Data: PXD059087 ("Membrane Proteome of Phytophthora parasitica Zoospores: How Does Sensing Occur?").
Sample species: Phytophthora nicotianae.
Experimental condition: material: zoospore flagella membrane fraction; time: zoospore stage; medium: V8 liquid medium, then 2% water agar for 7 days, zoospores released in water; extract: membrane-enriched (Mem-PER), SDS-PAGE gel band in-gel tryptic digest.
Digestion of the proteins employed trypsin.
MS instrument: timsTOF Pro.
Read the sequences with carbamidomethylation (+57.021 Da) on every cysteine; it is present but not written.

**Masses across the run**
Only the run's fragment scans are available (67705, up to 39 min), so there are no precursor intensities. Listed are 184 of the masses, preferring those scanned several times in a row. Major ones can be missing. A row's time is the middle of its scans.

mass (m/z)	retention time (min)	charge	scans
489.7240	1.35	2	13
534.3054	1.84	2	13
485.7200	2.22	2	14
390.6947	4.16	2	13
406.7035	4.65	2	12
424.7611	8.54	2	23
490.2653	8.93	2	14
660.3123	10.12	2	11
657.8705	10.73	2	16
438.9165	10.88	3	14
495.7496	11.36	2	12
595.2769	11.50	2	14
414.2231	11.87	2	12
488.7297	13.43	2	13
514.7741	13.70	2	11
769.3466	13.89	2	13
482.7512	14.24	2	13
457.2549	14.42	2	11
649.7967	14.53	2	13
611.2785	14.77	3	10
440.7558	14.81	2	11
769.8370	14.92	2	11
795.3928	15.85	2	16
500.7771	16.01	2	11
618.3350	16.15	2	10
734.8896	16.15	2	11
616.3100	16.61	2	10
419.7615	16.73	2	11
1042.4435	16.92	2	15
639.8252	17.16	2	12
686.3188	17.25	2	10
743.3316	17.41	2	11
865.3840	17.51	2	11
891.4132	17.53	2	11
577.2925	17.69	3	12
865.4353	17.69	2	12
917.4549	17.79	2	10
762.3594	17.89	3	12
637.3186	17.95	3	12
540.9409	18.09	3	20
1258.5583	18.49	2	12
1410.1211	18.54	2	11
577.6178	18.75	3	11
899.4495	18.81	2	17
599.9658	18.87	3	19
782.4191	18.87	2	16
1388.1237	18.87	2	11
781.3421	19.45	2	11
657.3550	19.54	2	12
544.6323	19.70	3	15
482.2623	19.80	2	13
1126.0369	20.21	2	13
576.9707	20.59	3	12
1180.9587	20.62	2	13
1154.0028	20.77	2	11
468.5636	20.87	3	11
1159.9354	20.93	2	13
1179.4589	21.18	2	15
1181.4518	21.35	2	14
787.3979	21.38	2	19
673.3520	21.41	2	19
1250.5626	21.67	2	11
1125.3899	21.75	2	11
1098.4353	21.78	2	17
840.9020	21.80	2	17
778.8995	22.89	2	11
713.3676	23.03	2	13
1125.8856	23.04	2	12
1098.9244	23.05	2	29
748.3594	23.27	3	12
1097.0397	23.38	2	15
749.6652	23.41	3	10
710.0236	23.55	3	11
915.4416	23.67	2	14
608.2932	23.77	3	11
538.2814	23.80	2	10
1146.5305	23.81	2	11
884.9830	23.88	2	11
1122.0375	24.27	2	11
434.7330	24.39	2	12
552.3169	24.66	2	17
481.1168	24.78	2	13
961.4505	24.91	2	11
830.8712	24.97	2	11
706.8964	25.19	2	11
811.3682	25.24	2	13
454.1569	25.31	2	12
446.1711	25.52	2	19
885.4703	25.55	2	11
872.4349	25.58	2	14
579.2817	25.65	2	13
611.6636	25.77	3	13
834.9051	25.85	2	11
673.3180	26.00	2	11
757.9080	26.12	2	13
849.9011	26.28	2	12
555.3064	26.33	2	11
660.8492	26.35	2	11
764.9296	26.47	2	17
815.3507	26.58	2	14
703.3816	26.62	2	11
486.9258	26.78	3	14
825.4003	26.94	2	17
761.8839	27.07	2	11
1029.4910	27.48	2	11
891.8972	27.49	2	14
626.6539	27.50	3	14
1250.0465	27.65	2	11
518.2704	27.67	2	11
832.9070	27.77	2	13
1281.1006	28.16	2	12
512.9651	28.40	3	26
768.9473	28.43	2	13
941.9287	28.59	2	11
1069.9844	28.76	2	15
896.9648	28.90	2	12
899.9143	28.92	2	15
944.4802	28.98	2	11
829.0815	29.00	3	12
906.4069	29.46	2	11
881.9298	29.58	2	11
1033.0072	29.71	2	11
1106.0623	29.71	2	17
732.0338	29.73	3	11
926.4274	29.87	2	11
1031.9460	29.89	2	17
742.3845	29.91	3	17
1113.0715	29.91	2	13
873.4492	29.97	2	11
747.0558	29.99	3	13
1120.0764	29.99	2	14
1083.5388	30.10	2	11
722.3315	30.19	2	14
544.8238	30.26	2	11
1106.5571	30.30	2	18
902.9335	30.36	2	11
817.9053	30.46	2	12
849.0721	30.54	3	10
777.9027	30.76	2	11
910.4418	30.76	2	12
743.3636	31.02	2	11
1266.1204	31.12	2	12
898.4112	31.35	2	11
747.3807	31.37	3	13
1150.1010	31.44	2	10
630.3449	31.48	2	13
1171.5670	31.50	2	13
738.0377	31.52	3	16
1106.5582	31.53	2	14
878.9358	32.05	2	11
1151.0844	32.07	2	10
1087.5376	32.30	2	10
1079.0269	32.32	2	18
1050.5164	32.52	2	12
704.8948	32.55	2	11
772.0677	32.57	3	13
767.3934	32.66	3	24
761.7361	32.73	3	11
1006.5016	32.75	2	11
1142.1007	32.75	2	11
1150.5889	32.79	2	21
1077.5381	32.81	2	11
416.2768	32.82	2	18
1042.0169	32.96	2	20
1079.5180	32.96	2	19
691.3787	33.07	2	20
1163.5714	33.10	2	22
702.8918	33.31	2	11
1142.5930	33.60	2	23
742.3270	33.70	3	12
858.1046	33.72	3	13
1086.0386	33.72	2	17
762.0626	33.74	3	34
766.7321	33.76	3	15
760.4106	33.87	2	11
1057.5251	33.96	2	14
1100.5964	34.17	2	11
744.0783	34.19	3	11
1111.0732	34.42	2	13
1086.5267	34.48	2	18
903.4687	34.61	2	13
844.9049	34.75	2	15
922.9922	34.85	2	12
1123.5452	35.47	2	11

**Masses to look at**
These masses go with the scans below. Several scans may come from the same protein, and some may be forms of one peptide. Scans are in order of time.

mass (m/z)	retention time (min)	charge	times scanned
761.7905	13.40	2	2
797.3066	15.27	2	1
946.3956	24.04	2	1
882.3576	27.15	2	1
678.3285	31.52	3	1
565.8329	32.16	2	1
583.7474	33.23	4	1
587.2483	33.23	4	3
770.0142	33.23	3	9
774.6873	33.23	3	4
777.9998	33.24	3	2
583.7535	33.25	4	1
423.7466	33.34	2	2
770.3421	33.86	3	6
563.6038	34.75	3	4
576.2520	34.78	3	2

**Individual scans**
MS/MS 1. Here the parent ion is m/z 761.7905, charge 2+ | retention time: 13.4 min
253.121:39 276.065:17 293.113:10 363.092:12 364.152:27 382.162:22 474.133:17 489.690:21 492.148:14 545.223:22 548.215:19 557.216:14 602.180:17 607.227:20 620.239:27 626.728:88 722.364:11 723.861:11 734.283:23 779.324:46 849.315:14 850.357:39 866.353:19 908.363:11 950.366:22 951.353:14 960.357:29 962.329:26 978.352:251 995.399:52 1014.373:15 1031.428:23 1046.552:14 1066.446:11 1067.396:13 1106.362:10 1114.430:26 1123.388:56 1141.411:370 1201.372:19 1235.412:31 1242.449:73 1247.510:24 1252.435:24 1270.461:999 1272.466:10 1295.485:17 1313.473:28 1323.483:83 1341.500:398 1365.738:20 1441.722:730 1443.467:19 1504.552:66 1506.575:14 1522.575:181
Call: DCSEKNDEYEAY (prob. 99%)
From: MARVEL domain-containing protein (L914_10627, W2N8Q4)
Matched peaks:
  1270.461 b10
  1341.500 b11
  1141.411 b9
  978.352 b8
  1522.575 parent
  626.728 b10-H2O++
  1323.483 b11-H2O
  1123.388 b9-H2O
  253.121 y2
  960.357 b8-H2O
  364.152 y3-H2O
  620.239 b5
  1252.435 b10-H2O
  1247.510 y10
  734.283 b6
  1031.428 y8
  545.223 y4
  382.162 y3
  474.133 b4-H2O
  276.065 b2
  492.148 b4
  849.315 b7
  363.092 b3
  293.113 int. EY

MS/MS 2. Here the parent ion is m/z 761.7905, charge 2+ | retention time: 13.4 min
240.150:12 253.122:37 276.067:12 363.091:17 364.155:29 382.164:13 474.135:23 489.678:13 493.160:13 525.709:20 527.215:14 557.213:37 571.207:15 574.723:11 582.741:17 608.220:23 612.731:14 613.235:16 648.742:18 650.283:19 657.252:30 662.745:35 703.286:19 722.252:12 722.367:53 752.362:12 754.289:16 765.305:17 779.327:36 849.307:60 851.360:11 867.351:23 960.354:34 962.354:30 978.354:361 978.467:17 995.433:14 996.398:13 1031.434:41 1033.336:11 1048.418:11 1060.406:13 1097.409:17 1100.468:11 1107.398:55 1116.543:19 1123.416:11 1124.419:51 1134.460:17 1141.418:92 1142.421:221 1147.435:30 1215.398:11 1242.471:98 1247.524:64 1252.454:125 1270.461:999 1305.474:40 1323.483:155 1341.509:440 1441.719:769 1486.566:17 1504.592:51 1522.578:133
Same precursor as scan 1 and at about the same time. Shared peaks include scan 1's b8, b9, b10, b11, y2, y3, y8 and y10.
Call: DCSEKNDEYEAY (prob. 99%)
From: MARVEL domain-containing protein (L914_10627, W2N8Q4)
Matched peaks:
  1270.461 b10
  1341.509 b11
  978.354 b8
  1323.483 b11-H2O
  1522.578 parent
  1252.454 b10-H2O
  1242.471 a10
  1141.418 b9
  1247.524 y10
  849.307 b7
  1031.434 y8
  253.122 y2
  662.745 b11-NH3++
  960.354 b8-H2O
  364.155 y3-H2O
  474.135 b4-H2O
  363.091 b3
  571.207 b9++
  527.215 y4-H2O
  489.678 b8++
  382.164 y3
  276.067 b2
  1123.416 b9-H2O

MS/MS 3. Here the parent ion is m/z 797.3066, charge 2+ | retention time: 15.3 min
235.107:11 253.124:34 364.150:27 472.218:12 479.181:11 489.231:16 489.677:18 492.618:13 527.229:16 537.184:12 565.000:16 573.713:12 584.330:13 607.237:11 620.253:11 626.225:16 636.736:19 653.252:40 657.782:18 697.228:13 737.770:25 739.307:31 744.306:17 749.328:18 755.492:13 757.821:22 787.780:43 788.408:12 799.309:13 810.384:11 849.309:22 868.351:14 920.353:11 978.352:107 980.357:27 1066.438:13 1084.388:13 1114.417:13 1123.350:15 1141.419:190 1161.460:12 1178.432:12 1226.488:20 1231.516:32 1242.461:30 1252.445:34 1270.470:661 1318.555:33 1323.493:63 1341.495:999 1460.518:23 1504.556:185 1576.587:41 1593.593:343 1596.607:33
Relative to scan 1, the neutral mass is about 71.03 Da heavier. The peaks in common include scan 1's b7, b8, b9, b10 and b11. Moved by the same mass: scan 1's y10 to 1318.555 (y11 here).
Call: DCSEKNDEYEAYA (prob. 99%)
From: MARVEL domain-containing protein (L914_10627, W2N8Q4)
Matched peaks:
  1341.495 b11
  1270.470 b10
  1141.419 b9
  1504.556 b12
  978.352 b8
  1323.493 b11-H2O
  1252.445 b10-H2O
  253.124 y2
  1318.555 y11
  1231.516 y10
  1242.461 a10
  364.150 int. YEA
  849.309 b7
  489.677 b8++
  537.184 int. DEYE
  235.107 y2-H2O

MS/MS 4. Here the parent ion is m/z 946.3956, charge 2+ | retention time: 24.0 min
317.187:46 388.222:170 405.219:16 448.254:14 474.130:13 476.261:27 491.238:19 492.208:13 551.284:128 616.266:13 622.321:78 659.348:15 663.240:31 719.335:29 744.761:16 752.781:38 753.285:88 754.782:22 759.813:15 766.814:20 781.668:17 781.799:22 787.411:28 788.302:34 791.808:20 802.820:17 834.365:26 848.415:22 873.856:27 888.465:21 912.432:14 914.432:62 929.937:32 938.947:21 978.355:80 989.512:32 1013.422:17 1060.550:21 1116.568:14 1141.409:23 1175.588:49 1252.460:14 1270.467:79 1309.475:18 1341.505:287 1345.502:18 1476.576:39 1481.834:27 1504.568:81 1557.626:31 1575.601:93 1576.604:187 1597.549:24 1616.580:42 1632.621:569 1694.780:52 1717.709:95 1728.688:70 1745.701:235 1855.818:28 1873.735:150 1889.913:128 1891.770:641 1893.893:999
Compared with scan 3, this peptide measures about 298.18 Da heavier. Recurring here: scan 3's b8, b9, b10, b11 and b12.
Call: DCSEKNDEYEAYAGLQ (prob. 99%)
From: MARVEL domain-containing protein (L914_10627, W2N8Q4)
Matched peaks:
  1891.770 parent
  1632.621 b14
  1341.505 b11
  1745.701 b15
  388.222 y4
  551.284 y5
  1717.709 a15
  1575.601 b13
  1504.568 b12
  978.355 b8
  1270.467 b10
  622.321 y6
  1728.688 b15-NH3
  914.432 y8
  317.187 y3
  1476.576 a12
  752.781 b12++
  788.302 b13++
  1141.409 b9
  405.219 int. YAGL
  1252.460 b10-H2O
  474.130 b4-H2O

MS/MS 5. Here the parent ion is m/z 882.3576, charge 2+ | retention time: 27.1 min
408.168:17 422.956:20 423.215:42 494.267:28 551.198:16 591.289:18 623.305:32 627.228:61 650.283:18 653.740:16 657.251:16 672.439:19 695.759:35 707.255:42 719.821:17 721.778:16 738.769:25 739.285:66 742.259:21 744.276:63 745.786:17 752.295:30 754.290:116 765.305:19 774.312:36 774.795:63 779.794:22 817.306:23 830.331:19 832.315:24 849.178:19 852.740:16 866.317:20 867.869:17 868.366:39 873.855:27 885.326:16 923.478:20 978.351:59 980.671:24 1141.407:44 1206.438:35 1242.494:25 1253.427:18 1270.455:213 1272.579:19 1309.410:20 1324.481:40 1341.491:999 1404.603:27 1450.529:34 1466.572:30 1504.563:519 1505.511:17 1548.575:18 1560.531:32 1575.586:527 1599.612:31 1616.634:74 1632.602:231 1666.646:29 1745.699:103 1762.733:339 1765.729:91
Compared with scan 4, this peptide measures about 128.08 Da lighter. Shared peaks include scan 4's b8, b9, b10, b11, b12, b13 and b14.
Call: DCSEKNDEYEAYAGL (prob. 99%)
From: MARVEL domain-containing protein (L914_10627, W2N8Q4)
Matched peaks:
  1341.491 b11
  1575.586 b13
  1504.563 b12
  1632.602 b14
  1270.455 b10
  744.276 b12-NH3++
  627.228 b10-NH3++
  978.351 b8
  1141.407 b9
  1324.481 b11-NH3
  623.305 y6
  494.267 y5
  873.855 parent-NH3++
  779.794 b13-NH3++
  1272.579 y11
  1253.427 b10-NH3

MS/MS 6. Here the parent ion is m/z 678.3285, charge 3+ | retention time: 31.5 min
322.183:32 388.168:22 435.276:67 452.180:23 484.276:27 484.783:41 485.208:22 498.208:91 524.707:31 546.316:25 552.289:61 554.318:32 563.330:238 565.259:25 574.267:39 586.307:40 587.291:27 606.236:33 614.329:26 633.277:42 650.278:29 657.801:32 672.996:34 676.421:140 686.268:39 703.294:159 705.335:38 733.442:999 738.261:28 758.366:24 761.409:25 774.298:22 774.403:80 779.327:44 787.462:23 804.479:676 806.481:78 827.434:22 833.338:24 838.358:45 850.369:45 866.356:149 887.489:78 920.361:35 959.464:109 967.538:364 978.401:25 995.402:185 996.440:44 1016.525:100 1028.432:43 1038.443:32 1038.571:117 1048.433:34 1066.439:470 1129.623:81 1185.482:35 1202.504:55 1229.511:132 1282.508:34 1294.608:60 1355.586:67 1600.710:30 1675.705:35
Call: SEKNDEYEAYAGLQLFR (prob. 99%)
From: MARVEL domain-containing protein (L914_10627, W2N8Q4)
Matched peaks:
  733.442 y6
  804.479 y7
  1066.439 b9
  967.538 y8
  563.330 y4
  995.402 b8
  703.294 b6
  866.356 b7
  676.421 y5
  1229.511 b10
  1038.571 y9
  498.208 b8++
  435.276 y3
  838.358 a7
  686.268 b6-NH3
  1282.508 b11-H2O
  1048.433 b9-H2O
  322.183 y2
  1038.443 a9
  524.707 b9-H2O++
  484.276 y8++
  546.316 y4-NH3
  787.462 y7-NH3

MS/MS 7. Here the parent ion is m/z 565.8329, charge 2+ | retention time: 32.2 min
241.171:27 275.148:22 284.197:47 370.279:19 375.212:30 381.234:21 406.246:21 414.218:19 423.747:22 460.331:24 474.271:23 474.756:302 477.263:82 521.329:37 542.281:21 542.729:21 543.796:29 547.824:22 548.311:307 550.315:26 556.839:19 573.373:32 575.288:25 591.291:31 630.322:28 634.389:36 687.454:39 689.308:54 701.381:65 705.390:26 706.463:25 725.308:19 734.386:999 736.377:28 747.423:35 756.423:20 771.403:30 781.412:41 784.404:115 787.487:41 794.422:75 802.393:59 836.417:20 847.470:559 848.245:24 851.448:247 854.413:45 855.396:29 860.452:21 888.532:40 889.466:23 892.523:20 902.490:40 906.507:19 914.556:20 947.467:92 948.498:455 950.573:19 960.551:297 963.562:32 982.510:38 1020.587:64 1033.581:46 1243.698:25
Call: GILLWASSGVK (prob. 99%)
From: MARVEL domain-containing protein (L914_10627, W2N8Q4)
Matched peaks:
  734.386 y7
  847.470 y8
  548.311 y6
  960.551 y9
  477.263 y5
  284.197 b3

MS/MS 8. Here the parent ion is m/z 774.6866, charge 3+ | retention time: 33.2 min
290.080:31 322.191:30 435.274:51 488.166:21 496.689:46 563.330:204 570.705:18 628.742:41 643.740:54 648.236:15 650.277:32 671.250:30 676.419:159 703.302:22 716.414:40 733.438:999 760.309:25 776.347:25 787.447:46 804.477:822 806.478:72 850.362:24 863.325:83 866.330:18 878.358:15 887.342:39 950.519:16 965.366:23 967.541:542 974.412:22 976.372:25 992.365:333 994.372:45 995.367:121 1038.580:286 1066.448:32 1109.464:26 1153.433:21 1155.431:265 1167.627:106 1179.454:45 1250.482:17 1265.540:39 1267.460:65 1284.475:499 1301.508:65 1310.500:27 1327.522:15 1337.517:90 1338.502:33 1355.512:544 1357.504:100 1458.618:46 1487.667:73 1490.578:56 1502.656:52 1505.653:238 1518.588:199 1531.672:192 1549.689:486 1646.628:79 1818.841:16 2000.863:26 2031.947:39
Call: no peptide assigned

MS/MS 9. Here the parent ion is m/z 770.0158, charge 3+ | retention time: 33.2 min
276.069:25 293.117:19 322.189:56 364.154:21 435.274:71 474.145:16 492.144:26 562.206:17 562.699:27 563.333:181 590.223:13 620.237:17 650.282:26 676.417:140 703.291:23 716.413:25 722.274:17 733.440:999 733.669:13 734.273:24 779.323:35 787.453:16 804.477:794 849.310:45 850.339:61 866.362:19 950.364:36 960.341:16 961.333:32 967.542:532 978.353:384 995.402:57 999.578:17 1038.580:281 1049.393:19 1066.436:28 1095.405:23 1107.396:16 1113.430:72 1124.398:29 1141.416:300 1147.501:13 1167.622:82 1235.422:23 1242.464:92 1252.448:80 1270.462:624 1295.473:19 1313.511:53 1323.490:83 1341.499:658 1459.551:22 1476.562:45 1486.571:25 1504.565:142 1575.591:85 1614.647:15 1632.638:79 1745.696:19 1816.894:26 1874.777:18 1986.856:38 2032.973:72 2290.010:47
Against scan 6, this peptide measures about 275.06 Da heavier. Recurring here: scan 6's y2, y3, y4, y5, y6, y7, y8 and y9. Moved by the same mass: scan 6's b6 to 978.353 (b8 here), b7 to 1141.416 (b9 here), b8 to 1270.462 (b10 here), b9 to 1341.499 (b11 here), b10 to 1504.565 (b12 here).
Call: DCSEKNDEYEAYAGLQLFR (prob. 99%)
From: MARVEL domain-containing protein (L914_10627, W2N8Q4)
Matched peaks:
  733.440 y6
  804.477 y7
  1341.499 b11
  1270.462 b10
  967.542 y8
  978.353 b8
  1141.416 b9
  1038.580 y9
  563.333 y4
  1504.565 b12
  676.417 y5
  1242.464 a10
  1575.591 b13
  1323.490 b11-H2O
  1167.622 y10
  1252.448 b10-H2O
  2032.973 y17
  435.274 y3
  322.189 y2
  1313.511 a11
  849.310 b7
  1476.562 a12
  1986.856 b17
  950.364 a8
  961.333 b8-NH3
  1124.398 b9-NH3
  562.699 b9-NH3++
  1816.894 y15
  492.144 b4
  276.069 b2
  716.413 y6-NH3
  364.154 int. YEA
  1745.696 b15
  293.117 int. EY
  620.237 b5
  562.206 b9-H2O++
  787.453 y7-NH3
  960.341 b8-H2O

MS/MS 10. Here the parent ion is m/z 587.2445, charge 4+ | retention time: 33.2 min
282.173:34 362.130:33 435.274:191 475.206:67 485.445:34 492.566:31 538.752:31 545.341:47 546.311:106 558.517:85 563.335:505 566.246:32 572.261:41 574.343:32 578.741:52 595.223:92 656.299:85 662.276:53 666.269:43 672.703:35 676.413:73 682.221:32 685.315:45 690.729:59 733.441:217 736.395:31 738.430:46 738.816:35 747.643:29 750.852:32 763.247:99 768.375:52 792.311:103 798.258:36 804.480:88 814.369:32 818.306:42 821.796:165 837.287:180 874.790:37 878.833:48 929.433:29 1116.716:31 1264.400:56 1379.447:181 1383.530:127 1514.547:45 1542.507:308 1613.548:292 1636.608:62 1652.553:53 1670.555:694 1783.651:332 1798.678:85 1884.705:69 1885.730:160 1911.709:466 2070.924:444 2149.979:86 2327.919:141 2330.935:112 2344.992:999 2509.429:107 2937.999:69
Call: DCSEKNDEYEAYAGLQLFR and a calcium ion in place of two protons (+37.947 Da), position not fixed by the fragments (prob. 40%)
From: MARVEL domain-containing protein (L914_10627, W2N8Q4), if the peptide is right
Matched peaks:
  1670.555 b14
  563.335 y4
  1911.709 b16
  2070.924 y17
  1783.651 b15
  1542.507 b12
  1613.548 b13
  733.441 y6
  435.274 y3
  1379.447 b11
  546.311 y4-NH3
  763.247 b12-NH3++
  804.480 y7
  676.413 y5
  1652.553 b14-H2O
  282.173 y4++

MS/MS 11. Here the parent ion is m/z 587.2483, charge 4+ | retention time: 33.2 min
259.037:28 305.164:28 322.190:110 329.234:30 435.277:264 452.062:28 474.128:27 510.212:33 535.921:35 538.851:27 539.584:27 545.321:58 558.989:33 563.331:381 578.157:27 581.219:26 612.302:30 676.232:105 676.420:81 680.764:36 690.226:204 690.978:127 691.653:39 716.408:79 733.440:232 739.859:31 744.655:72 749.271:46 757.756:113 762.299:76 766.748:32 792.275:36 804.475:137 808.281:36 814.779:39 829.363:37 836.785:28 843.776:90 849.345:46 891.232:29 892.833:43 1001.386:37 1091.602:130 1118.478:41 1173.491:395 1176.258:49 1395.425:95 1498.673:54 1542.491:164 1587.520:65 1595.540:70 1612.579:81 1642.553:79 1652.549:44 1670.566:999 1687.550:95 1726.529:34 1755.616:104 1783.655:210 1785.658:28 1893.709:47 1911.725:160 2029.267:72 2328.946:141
Call: DCSEKNDEYEAYAGLQLFR, carrying a calcium ion in place of two protons (+37.947 Da) at an undetermined site (prob. 40%)
From: MARVEL domain-containing protein (L914_10627, W2N8Q4), if the peptide is right
Matched peaks:
  1670.566 b14
  1173.491 parent++
  563.331 y4
  435.277 y3
  733.440 y6
  1783.655 b15
  690.226 b11++
  1542.491 b12
  1911.725 b16
  804.475 y7
  690.978 y17+++
  322.190 y2
  676.420 y5
  716.408 y6-NH3
  1595.540 b13-H2O
  545.321 y4-H2O
  1893.709 b16-H2O
  1652.549 b14-H2O
  305.164 y2-NH3
  474.128 b4-H2O

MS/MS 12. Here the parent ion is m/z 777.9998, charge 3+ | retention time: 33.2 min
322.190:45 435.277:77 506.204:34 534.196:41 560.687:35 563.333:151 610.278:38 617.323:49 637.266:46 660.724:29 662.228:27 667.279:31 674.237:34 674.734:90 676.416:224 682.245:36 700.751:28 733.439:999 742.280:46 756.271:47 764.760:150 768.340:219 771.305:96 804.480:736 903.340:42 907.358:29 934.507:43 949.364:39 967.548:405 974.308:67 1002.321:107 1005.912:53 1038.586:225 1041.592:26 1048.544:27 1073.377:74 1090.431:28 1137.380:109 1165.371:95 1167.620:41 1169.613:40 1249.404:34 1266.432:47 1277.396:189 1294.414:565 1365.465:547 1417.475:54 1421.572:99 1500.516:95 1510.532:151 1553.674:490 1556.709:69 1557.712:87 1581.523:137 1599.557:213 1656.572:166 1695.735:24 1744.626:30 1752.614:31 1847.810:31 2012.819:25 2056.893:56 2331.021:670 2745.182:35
Relative to scan 9, this peptide measures about 23.95 Da heavier. Recurring here: that scan's y3, y4, y5, y6, y7, y8, y9 and y10. Shifted by that mass: that scan's b8 to 1002.321, b9 to 1165.371, b10 to 1294.414, b11 to 1365.465, b13 to 1599.557.
Call: DCSEKNDEYEAYAGLQLFR plus an aluminium ion in place of three protons (+23.958 Da), site not determined (prob. 90%)
From: MARVEL domain-containing protein (L914_10627, W2N8Q4)
Matched peaks:
  733.439 y6
  804.480 y7
  1294.414 b10
  1365.465 b11
  967.548 y8
  1038.586 y9
  676.416 y5
  1599.557 b13
  1277.396 b10-NH3
  1656.572 b14
  1510.532 b12-H2O
  563.333 y4
  764.760 b12++
  1581.523 b13-H2O
  1137.380 a9
  1002.321 b8
  1165.371 b9
  1557.712 y13-NH3
  435.277 y3
  2056.893 y17
  1005.912 b17++
  322.190 y2
  1167.620 y10
  949.364 b16++
  674.237 b11-H2O++
  1752.614 b15-NH3

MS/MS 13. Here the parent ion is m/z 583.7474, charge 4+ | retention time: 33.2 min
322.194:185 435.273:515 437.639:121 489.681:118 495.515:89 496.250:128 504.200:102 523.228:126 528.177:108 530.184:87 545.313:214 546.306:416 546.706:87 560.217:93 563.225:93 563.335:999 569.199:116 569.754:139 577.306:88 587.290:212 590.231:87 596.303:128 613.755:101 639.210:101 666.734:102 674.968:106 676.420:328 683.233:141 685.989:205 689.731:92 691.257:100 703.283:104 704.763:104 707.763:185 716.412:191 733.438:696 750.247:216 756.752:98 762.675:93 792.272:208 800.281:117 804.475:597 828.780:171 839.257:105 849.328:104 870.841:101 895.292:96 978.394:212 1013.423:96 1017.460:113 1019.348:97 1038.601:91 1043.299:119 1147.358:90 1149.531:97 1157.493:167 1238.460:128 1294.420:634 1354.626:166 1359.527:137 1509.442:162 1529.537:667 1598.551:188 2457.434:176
Call: DCSEKNDEYEAYAGLQLFR with an aluminium ion in place of three protons (+23.958 Da) (unlocalised) (prob. 40%)
From: MARVEL domain-containing protein (L914_10627, W2N8Q4), if the peptide is right
Matched peaks:
  563.335 y4
  733.438 y6
  1294.420 b10
  804.475 y7
  435.273 y3
  546.306 y4-NH3
  676.420 y5
  587.290 y10-H2O++
  716.412 y6-NH3
  828.780 b14++
  1354.626 y11
  683.233 b11++
  489.681 b8++
  800.281 b13++

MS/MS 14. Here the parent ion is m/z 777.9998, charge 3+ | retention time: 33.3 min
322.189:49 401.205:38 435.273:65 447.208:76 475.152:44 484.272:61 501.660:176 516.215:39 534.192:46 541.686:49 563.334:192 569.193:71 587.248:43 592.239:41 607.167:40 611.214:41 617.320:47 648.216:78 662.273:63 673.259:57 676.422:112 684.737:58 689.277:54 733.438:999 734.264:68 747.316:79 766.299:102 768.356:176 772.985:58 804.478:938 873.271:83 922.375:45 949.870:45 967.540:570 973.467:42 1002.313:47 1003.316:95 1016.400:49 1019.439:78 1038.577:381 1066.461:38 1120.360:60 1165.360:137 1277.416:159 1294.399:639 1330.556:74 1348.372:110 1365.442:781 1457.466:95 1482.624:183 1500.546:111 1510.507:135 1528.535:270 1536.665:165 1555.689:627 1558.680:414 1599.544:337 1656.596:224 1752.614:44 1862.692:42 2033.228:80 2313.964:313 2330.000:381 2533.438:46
The same precursor as scan 12 and at about the same time. A modification may sit on another residue here, which would move the fragments between the two sites. Shared peaks include scan 12's y2, y3, y4, y5, y6, y7, y8 and y9.
Call: DCSEKNDEYEAYAGLQLFR plus an aluminium ion in place of three protons (+23.958 Da), site not determined (prob. 90%)
From: MARVEL domain-containing protein (L914_10627, W2N8Q4)
Matched peaks:
  733.438 y6
  804.478 y7
  1365.442 b11
  1294.399 b10
  967.540 y8
  1038.577 y9
  1599.544 b13
  1528.535 b12
  1656.596 b14
  563.334 y4
  501.660 b8++
  1165.360 b9
  1510.507 b12-H2O
  676.422 y5
  873.271 b7
  435.273 y3
  484.272 y8++
  322.189 y2
  1002.313 b8
  1752.614 b15-NH3
  973.467 y16++

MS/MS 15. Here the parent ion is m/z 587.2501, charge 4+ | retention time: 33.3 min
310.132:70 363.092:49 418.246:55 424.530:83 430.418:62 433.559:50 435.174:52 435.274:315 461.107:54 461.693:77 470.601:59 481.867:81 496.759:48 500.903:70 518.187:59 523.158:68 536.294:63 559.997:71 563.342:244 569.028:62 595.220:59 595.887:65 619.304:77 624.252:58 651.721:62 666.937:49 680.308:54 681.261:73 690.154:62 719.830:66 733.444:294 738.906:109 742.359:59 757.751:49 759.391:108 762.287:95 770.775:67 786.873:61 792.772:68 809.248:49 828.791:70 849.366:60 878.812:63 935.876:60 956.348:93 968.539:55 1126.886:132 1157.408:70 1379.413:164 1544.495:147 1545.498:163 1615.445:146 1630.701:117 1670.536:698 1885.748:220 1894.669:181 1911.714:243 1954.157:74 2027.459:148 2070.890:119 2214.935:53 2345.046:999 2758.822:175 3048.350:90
Call: not identified

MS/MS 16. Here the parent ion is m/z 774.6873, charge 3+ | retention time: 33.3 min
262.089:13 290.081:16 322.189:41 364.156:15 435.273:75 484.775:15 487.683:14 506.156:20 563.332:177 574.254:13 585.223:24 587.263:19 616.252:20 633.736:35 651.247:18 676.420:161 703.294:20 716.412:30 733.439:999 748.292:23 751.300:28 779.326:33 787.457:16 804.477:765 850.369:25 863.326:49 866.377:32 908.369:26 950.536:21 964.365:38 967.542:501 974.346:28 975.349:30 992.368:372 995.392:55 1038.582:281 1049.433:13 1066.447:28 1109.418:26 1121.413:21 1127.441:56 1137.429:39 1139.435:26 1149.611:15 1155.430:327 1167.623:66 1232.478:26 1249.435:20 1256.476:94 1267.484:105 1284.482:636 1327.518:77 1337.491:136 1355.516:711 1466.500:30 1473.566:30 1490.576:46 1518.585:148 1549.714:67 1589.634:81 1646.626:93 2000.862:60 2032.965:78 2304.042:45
Call: unassigned

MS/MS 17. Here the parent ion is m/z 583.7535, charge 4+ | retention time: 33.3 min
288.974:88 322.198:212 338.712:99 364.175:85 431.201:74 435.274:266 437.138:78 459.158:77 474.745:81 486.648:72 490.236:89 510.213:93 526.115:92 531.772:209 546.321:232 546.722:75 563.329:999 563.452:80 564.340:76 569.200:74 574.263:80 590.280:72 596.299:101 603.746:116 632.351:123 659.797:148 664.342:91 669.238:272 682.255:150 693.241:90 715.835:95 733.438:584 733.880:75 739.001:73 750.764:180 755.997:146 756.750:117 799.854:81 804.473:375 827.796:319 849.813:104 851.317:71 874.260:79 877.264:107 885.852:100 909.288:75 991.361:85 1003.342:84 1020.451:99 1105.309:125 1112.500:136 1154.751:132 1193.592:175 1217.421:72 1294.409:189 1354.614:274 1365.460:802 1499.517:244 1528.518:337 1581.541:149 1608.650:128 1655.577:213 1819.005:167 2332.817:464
The same neutral mass as scan 12, in a different charge state and at about the same time. A modification may sit on another residue here, which would move the fragments between the two sites. The peaks in common include scan 12's b10, b11, y3, y4, y6 and y7.
Call: DCSEKNDEYEAYAGLQLFR and an aluminium ion in place of three protons (+23.958 Da), position not fixed by the fragments (prob. 90%)
From: MARVEL domain-containing protein (L914_10627, W2N8Q4)
Matched peaks:
  563.329 y4
  1365.460 b11
  733.438 y6
  804.473 y7
  1528.518 b12
  1354.614 y11
  435.274 y3
  1294.409 b10
  1581.541 b13-H2O
  596.299 y10++
  338.712 y5++
  1020.451 y17-NH3++
  799.854 y13++

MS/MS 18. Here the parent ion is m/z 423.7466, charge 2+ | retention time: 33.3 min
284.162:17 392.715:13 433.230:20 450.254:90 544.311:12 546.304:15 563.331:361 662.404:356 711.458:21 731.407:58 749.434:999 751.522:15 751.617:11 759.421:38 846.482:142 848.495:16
Call: PSVLFQR (prob. 99%)
From: MARVEL domain-containing protein (L914_10627, W2N8Q4)
Matched peaks:
  749.434 y6
  563.331 y4
  662.404 y5
  846.482 parent
  450.254 y3
  433.230 y3-NH3
  284.162 b3
  546.304 y4-NH3
  544.311 b5

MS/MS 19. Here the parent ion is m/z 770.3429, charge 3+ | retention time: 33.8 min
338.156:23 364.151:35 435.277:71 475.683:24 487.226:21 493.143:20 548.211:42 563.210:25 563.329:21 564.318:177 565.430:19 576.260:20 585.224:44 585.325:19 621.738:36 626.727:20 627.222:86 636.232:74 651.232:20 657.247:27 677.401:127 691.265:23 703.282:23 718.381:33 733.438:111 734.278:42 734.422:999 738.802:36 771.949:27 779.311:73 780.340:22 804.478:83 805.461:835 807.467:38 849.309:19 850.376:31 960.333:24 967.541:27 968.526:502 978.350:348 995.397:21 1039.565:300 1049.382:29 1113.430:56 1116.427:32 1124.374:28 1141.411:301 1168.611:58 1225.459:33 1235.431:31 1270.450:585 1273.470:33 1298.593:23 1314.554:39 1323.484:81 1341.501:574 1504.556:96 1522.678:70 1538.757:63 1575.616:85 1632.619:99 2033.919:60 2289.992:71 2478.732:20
Against scan 9, this peptide measures about 0.98 Da heavier. Shared peaks include that scan's b7, b8, b9, b10, b11, b12, b13 and y3. Shifted by that mass: that scan's y4 to 564.318, y5 to 677.401, y6 to 734.422, y7 to 805.461, y8 to 968.526.
Call: DCSEKNDEYEAYAGLQ[+0.9840]LFR (prob. 98%)
From: MARVEL domain-containing protein (L914_10627, W2N8Q4)
Matched peaks:
  734.422 y6
  805.461 y7
  1270.450 b10
  1341.501 b11
  968.526 y8
  978.350 b8
  1141.411 b9
  1039.565 y9
  564.318 y4
  677.401 y5
  1632.619 b14
  1504.556 b12
  627.222 b10-NH3++
  1575.616 b13
  1323.484 b11-H2O
  435.277 y3
  2033.919 y17
  1168.611 y10
  734.278 b6
  364.151 int. YEA
  1124.374 b9-NH3
  960.333 b8-H2O
  626.727 b10-H2O++
  849.309 b7

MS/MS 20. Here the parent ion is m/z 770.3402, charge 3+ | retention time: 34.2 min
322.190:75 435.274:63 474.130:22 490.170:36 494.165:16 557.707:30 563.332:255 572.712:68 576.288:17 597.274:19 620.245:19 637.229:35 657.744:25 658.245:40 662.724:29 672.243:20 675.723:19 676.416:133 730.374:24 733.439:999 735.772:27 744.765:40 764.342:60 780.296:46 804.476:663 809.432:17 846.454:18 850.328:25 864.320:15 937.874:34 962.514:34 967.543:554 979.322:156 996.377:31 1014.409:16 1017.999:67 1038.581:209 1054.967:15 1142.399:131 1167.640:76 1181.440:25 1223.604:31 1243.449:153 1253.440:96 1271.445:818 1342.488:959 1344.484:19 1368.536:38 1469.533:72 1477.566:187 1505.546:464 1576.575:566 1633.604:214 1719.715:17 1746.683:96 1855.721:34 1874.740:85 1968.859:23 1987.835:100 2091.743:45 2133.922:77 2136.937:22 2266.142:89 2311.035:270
Against scan 9, this peptide measures about 0.97 Da heavier. Shared peaks include that scan's y2, y3, y4, y5, y6, y7, y8 and y9. Moved by the same mass: scan 9's b8 to 979.322, b9 to 1142.399, b10 to 1271.445, b11 to 1342.488, b12 to 1505.546.
Call: DCSEKN[+0.9840]DEYEAYAGLQLFR (prob. 95%)
From: MARVEL domain-containing protein (L914_10627, W2N8Q4)
Matched peaks:
  733.439 y6
  1342.488 b11
  1271.445 b10
  804.476 y7
  1576.575 b13
  967.543 y8
  1505.546 b12
  563.332 y4
  1633.604 b14
  1038.581 y9
  979.322 b8
  1243.449 a10
  676.416 y5
  1142.399 b9
  1987.835 b17
  1253.440 b10-H2O
  1746.683 b15
  1874.740 b16
  322.190 y2
  435.274 y3
  764.342 parent-H2O+++
  744.765 b12-NH3++
  490.170 b8++
  937.874 b16++
  730.374 y12++
  474.130 b4-H2O
  620.245 b5

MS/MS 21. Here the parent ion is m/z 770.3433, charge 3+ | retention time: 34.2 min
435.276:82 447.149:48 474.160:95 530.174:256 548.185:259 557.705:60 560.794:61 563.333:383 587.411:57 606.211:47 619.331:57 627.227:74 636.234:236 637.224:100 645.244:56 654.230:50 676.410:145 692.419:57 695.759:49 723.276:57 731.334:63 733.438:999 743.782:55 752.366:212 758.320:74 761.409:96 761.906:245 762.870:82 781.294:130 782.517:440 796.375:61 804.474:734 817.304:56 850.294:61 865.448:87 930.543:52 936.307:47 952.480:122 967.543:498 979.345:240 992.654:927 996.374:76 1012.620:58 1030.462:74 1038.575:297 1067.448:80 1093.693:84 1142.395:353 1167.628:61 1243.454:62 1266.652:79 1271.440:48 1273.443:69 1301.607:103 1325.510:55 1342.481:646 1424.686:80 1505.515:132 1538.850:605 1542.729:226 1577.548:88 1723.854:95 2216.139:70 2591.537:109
The same precursor as scan 20 and at about the same time. Shared peaks include that scan's b11, y3, y4, y5, y6, y7, y8 and y9.
Call: DCSEKN[+0.9840]DEYEAYAGLQLFR (prob. 90%)
From: MARVEL domain-containing protein (L914_10627, W2N8Q4)
Matched peaks:
  733.438 y6
  804.474 y7
  1342.481 b11
  967.543 y8
  563.333 y4
  1142.395 b9
  1038.575 y9
  979.345 b8
  636.234 b10++
  676.410 y5
  435.276 y3
  627.227 b10-H2O++
  1243.454 a10
  1167.628 y10
  850.294 b7
  817.304 b14++
  1271.440 b10

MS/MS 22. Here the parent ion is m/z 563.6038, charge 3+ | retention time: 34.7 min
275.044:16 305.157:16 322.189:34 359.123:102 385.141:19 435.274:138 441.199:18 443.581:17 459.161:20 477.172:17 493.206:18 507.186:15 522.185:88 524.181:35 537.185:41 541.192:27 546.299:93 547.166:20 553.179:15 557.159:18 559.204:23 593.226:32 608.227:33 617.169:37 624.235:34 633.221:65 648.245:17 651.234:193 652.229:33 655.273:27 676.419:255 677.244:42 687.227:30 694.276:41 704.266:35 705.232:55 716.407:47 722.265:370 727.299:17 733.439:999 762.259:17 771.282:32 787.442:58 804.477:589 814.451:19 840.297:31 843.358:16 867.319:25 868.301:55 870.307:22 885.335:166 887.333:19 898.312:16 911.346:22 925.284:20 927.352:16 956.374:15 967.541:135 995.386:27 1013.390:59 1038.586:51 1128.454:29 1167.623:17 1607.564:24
Compared with scan 6, the neutral mass is about 344.17 Da lighter. Shared peaks include that scan's y2, y3, y5, y6, y7, y8 and y9. Moved by the same mass: that scan's b6 to 359.123 (b3 here), b7 to 522.185 (b4 here), b8 to 651.234 (b5 here), b9 to 722.265 (b6 here), b10 to 885.335 (b7 here).
Call: NDEYEAYAGLQLFR (prob. 99%)
From: MARVEL domain-containing protein (L914_10627, W2N8Q4)
Matched peaks:
  733.439 y6
  804.477 y7
  722.265 b6
  676.419 y5
  651.234 b5
  885.335 b7
  435.274 y3
  967.541 y8
  359.123 b3
  522.185 b4
  633.221 b5-H2O
  1013.390 b9
  868.301 b7-NH3
  1038.586 y9
  716.407 y6-NH3
  694.276 a6
  537.185 int. DEYE
  322.189 y2
  995.386 b9-H2O
  867.319 b7-H2O
  1167.623 y10
  956.374 b8

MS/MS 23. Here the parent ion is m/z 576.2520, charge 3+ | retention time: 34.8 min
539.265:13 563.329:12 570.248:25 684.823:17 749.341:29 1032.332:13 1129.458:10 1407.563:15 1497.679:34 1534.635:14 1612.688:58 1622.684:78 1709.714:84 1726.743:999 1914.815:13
Call: NDEYEAYAGLQLFR, carrying a calcium ion in place of two protons (+37.947 Da) at an undetermined site (prob. 40%)
From: MARVEL domain-containing protein (L914_10627, W2N8Q4), if the peptide is right
Matched peaks:
  1726.743 parent
  1612.688 y13
  1497.679 y12
  749.341 y12++
  570.248 parent-H2O+++
  684.823 y11++
  1534.635 b13-H2O
  563.329 y4

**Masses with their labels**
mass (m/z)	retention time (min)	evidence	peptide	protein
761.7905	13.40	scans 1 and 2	DCSEKNDEYEAY	MARVEL domain-containing protein (W2N8Q4)
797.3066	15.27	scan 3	DCSEKNDEYEAYA	MARVEL domain-containing protein (W2N8Q4)
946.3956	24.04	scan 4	DCSEKNDEYEAYAGLQ	MARVEL domain-containing protein (W2N8Q4)
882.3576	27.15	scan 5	DCSEKNDEYEAYAGL	MARVEL domain-containing protein (W2N8Q4)
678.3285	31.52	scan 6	SEKNDEYEAYAGLQLFR	MARVEL domain-containing protein (W2N8Q4)
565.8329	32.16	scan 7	GILLWASSGVK	MARVEL domain-containing protein (W2N8Q4)
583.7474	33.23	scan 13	DCSEKNDEYEAYAGLQLFR with an aluminium ion in place of three protons (+23.958 Da); the site is not settled (only a guess)	MARVEL domain-containing protein (W2N8Q4), if the peptide is right
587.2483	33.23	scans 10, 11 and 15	DCSEKNDEYEAYAGLQLFR, carrying a calcium ion in place of two protons (+37.947 Da) at an undetermined site (only a guess)	MARVEL domain-containing protein (W2N8Q4), if the peptide is right
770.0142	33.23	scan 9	DCSEKNDEYEAYAGLQLFR	MARVEL domain-containing protein (W2N8Q4)
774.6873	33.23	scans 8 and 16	not assigned	-
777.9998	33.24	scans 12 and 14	DCSEKNDEYEAYAGLQLFR with an aluminium ion in place of three protons (+23.958 Da); the site is not settled	MARVEL domain-containing protein (W2N8Q4)
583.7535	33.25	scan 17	DCSEKNDEYEAYAGLQLFR + an aluminium ion in place of three protons (+23.958 Da) (site open)	MARVEL domain-containing protein (W2N8Q4)
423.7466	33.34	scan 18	PSVLFQR	MARVEL domain-containing protein (W2N8Q4)
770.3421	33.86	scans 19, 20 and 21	DCSEKNDEYEAYAGLQ[+0.9840]LFR	MARVEL domain-containing protein (W2N8Q4)
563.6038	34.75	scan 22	NDEYEAYAGLQLFR	MARVEL domain-containing protein (W2N8Q4)
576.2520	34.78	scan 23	NDEYEAYAGLQLFR and a calcium ion in place of two protons (+37.947 Da), position not fixed by the fragments (only a guess)	MARVEL domain-containing protein (W2N8Q4), if the peptide is right

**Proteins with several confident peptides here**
- Scans 1, 2, 3, 4, 5, 6, 7, 9, 12, 14, 17, 18, 19, 20, 21 and 22: 9 peptides of MARVEL domain-containing protein (L914_10627, W2N8Q4). These scans cover residues 73-79 and 93-122 of its 357 residues. Scans 10, 11, 13 and 23 may belong here too.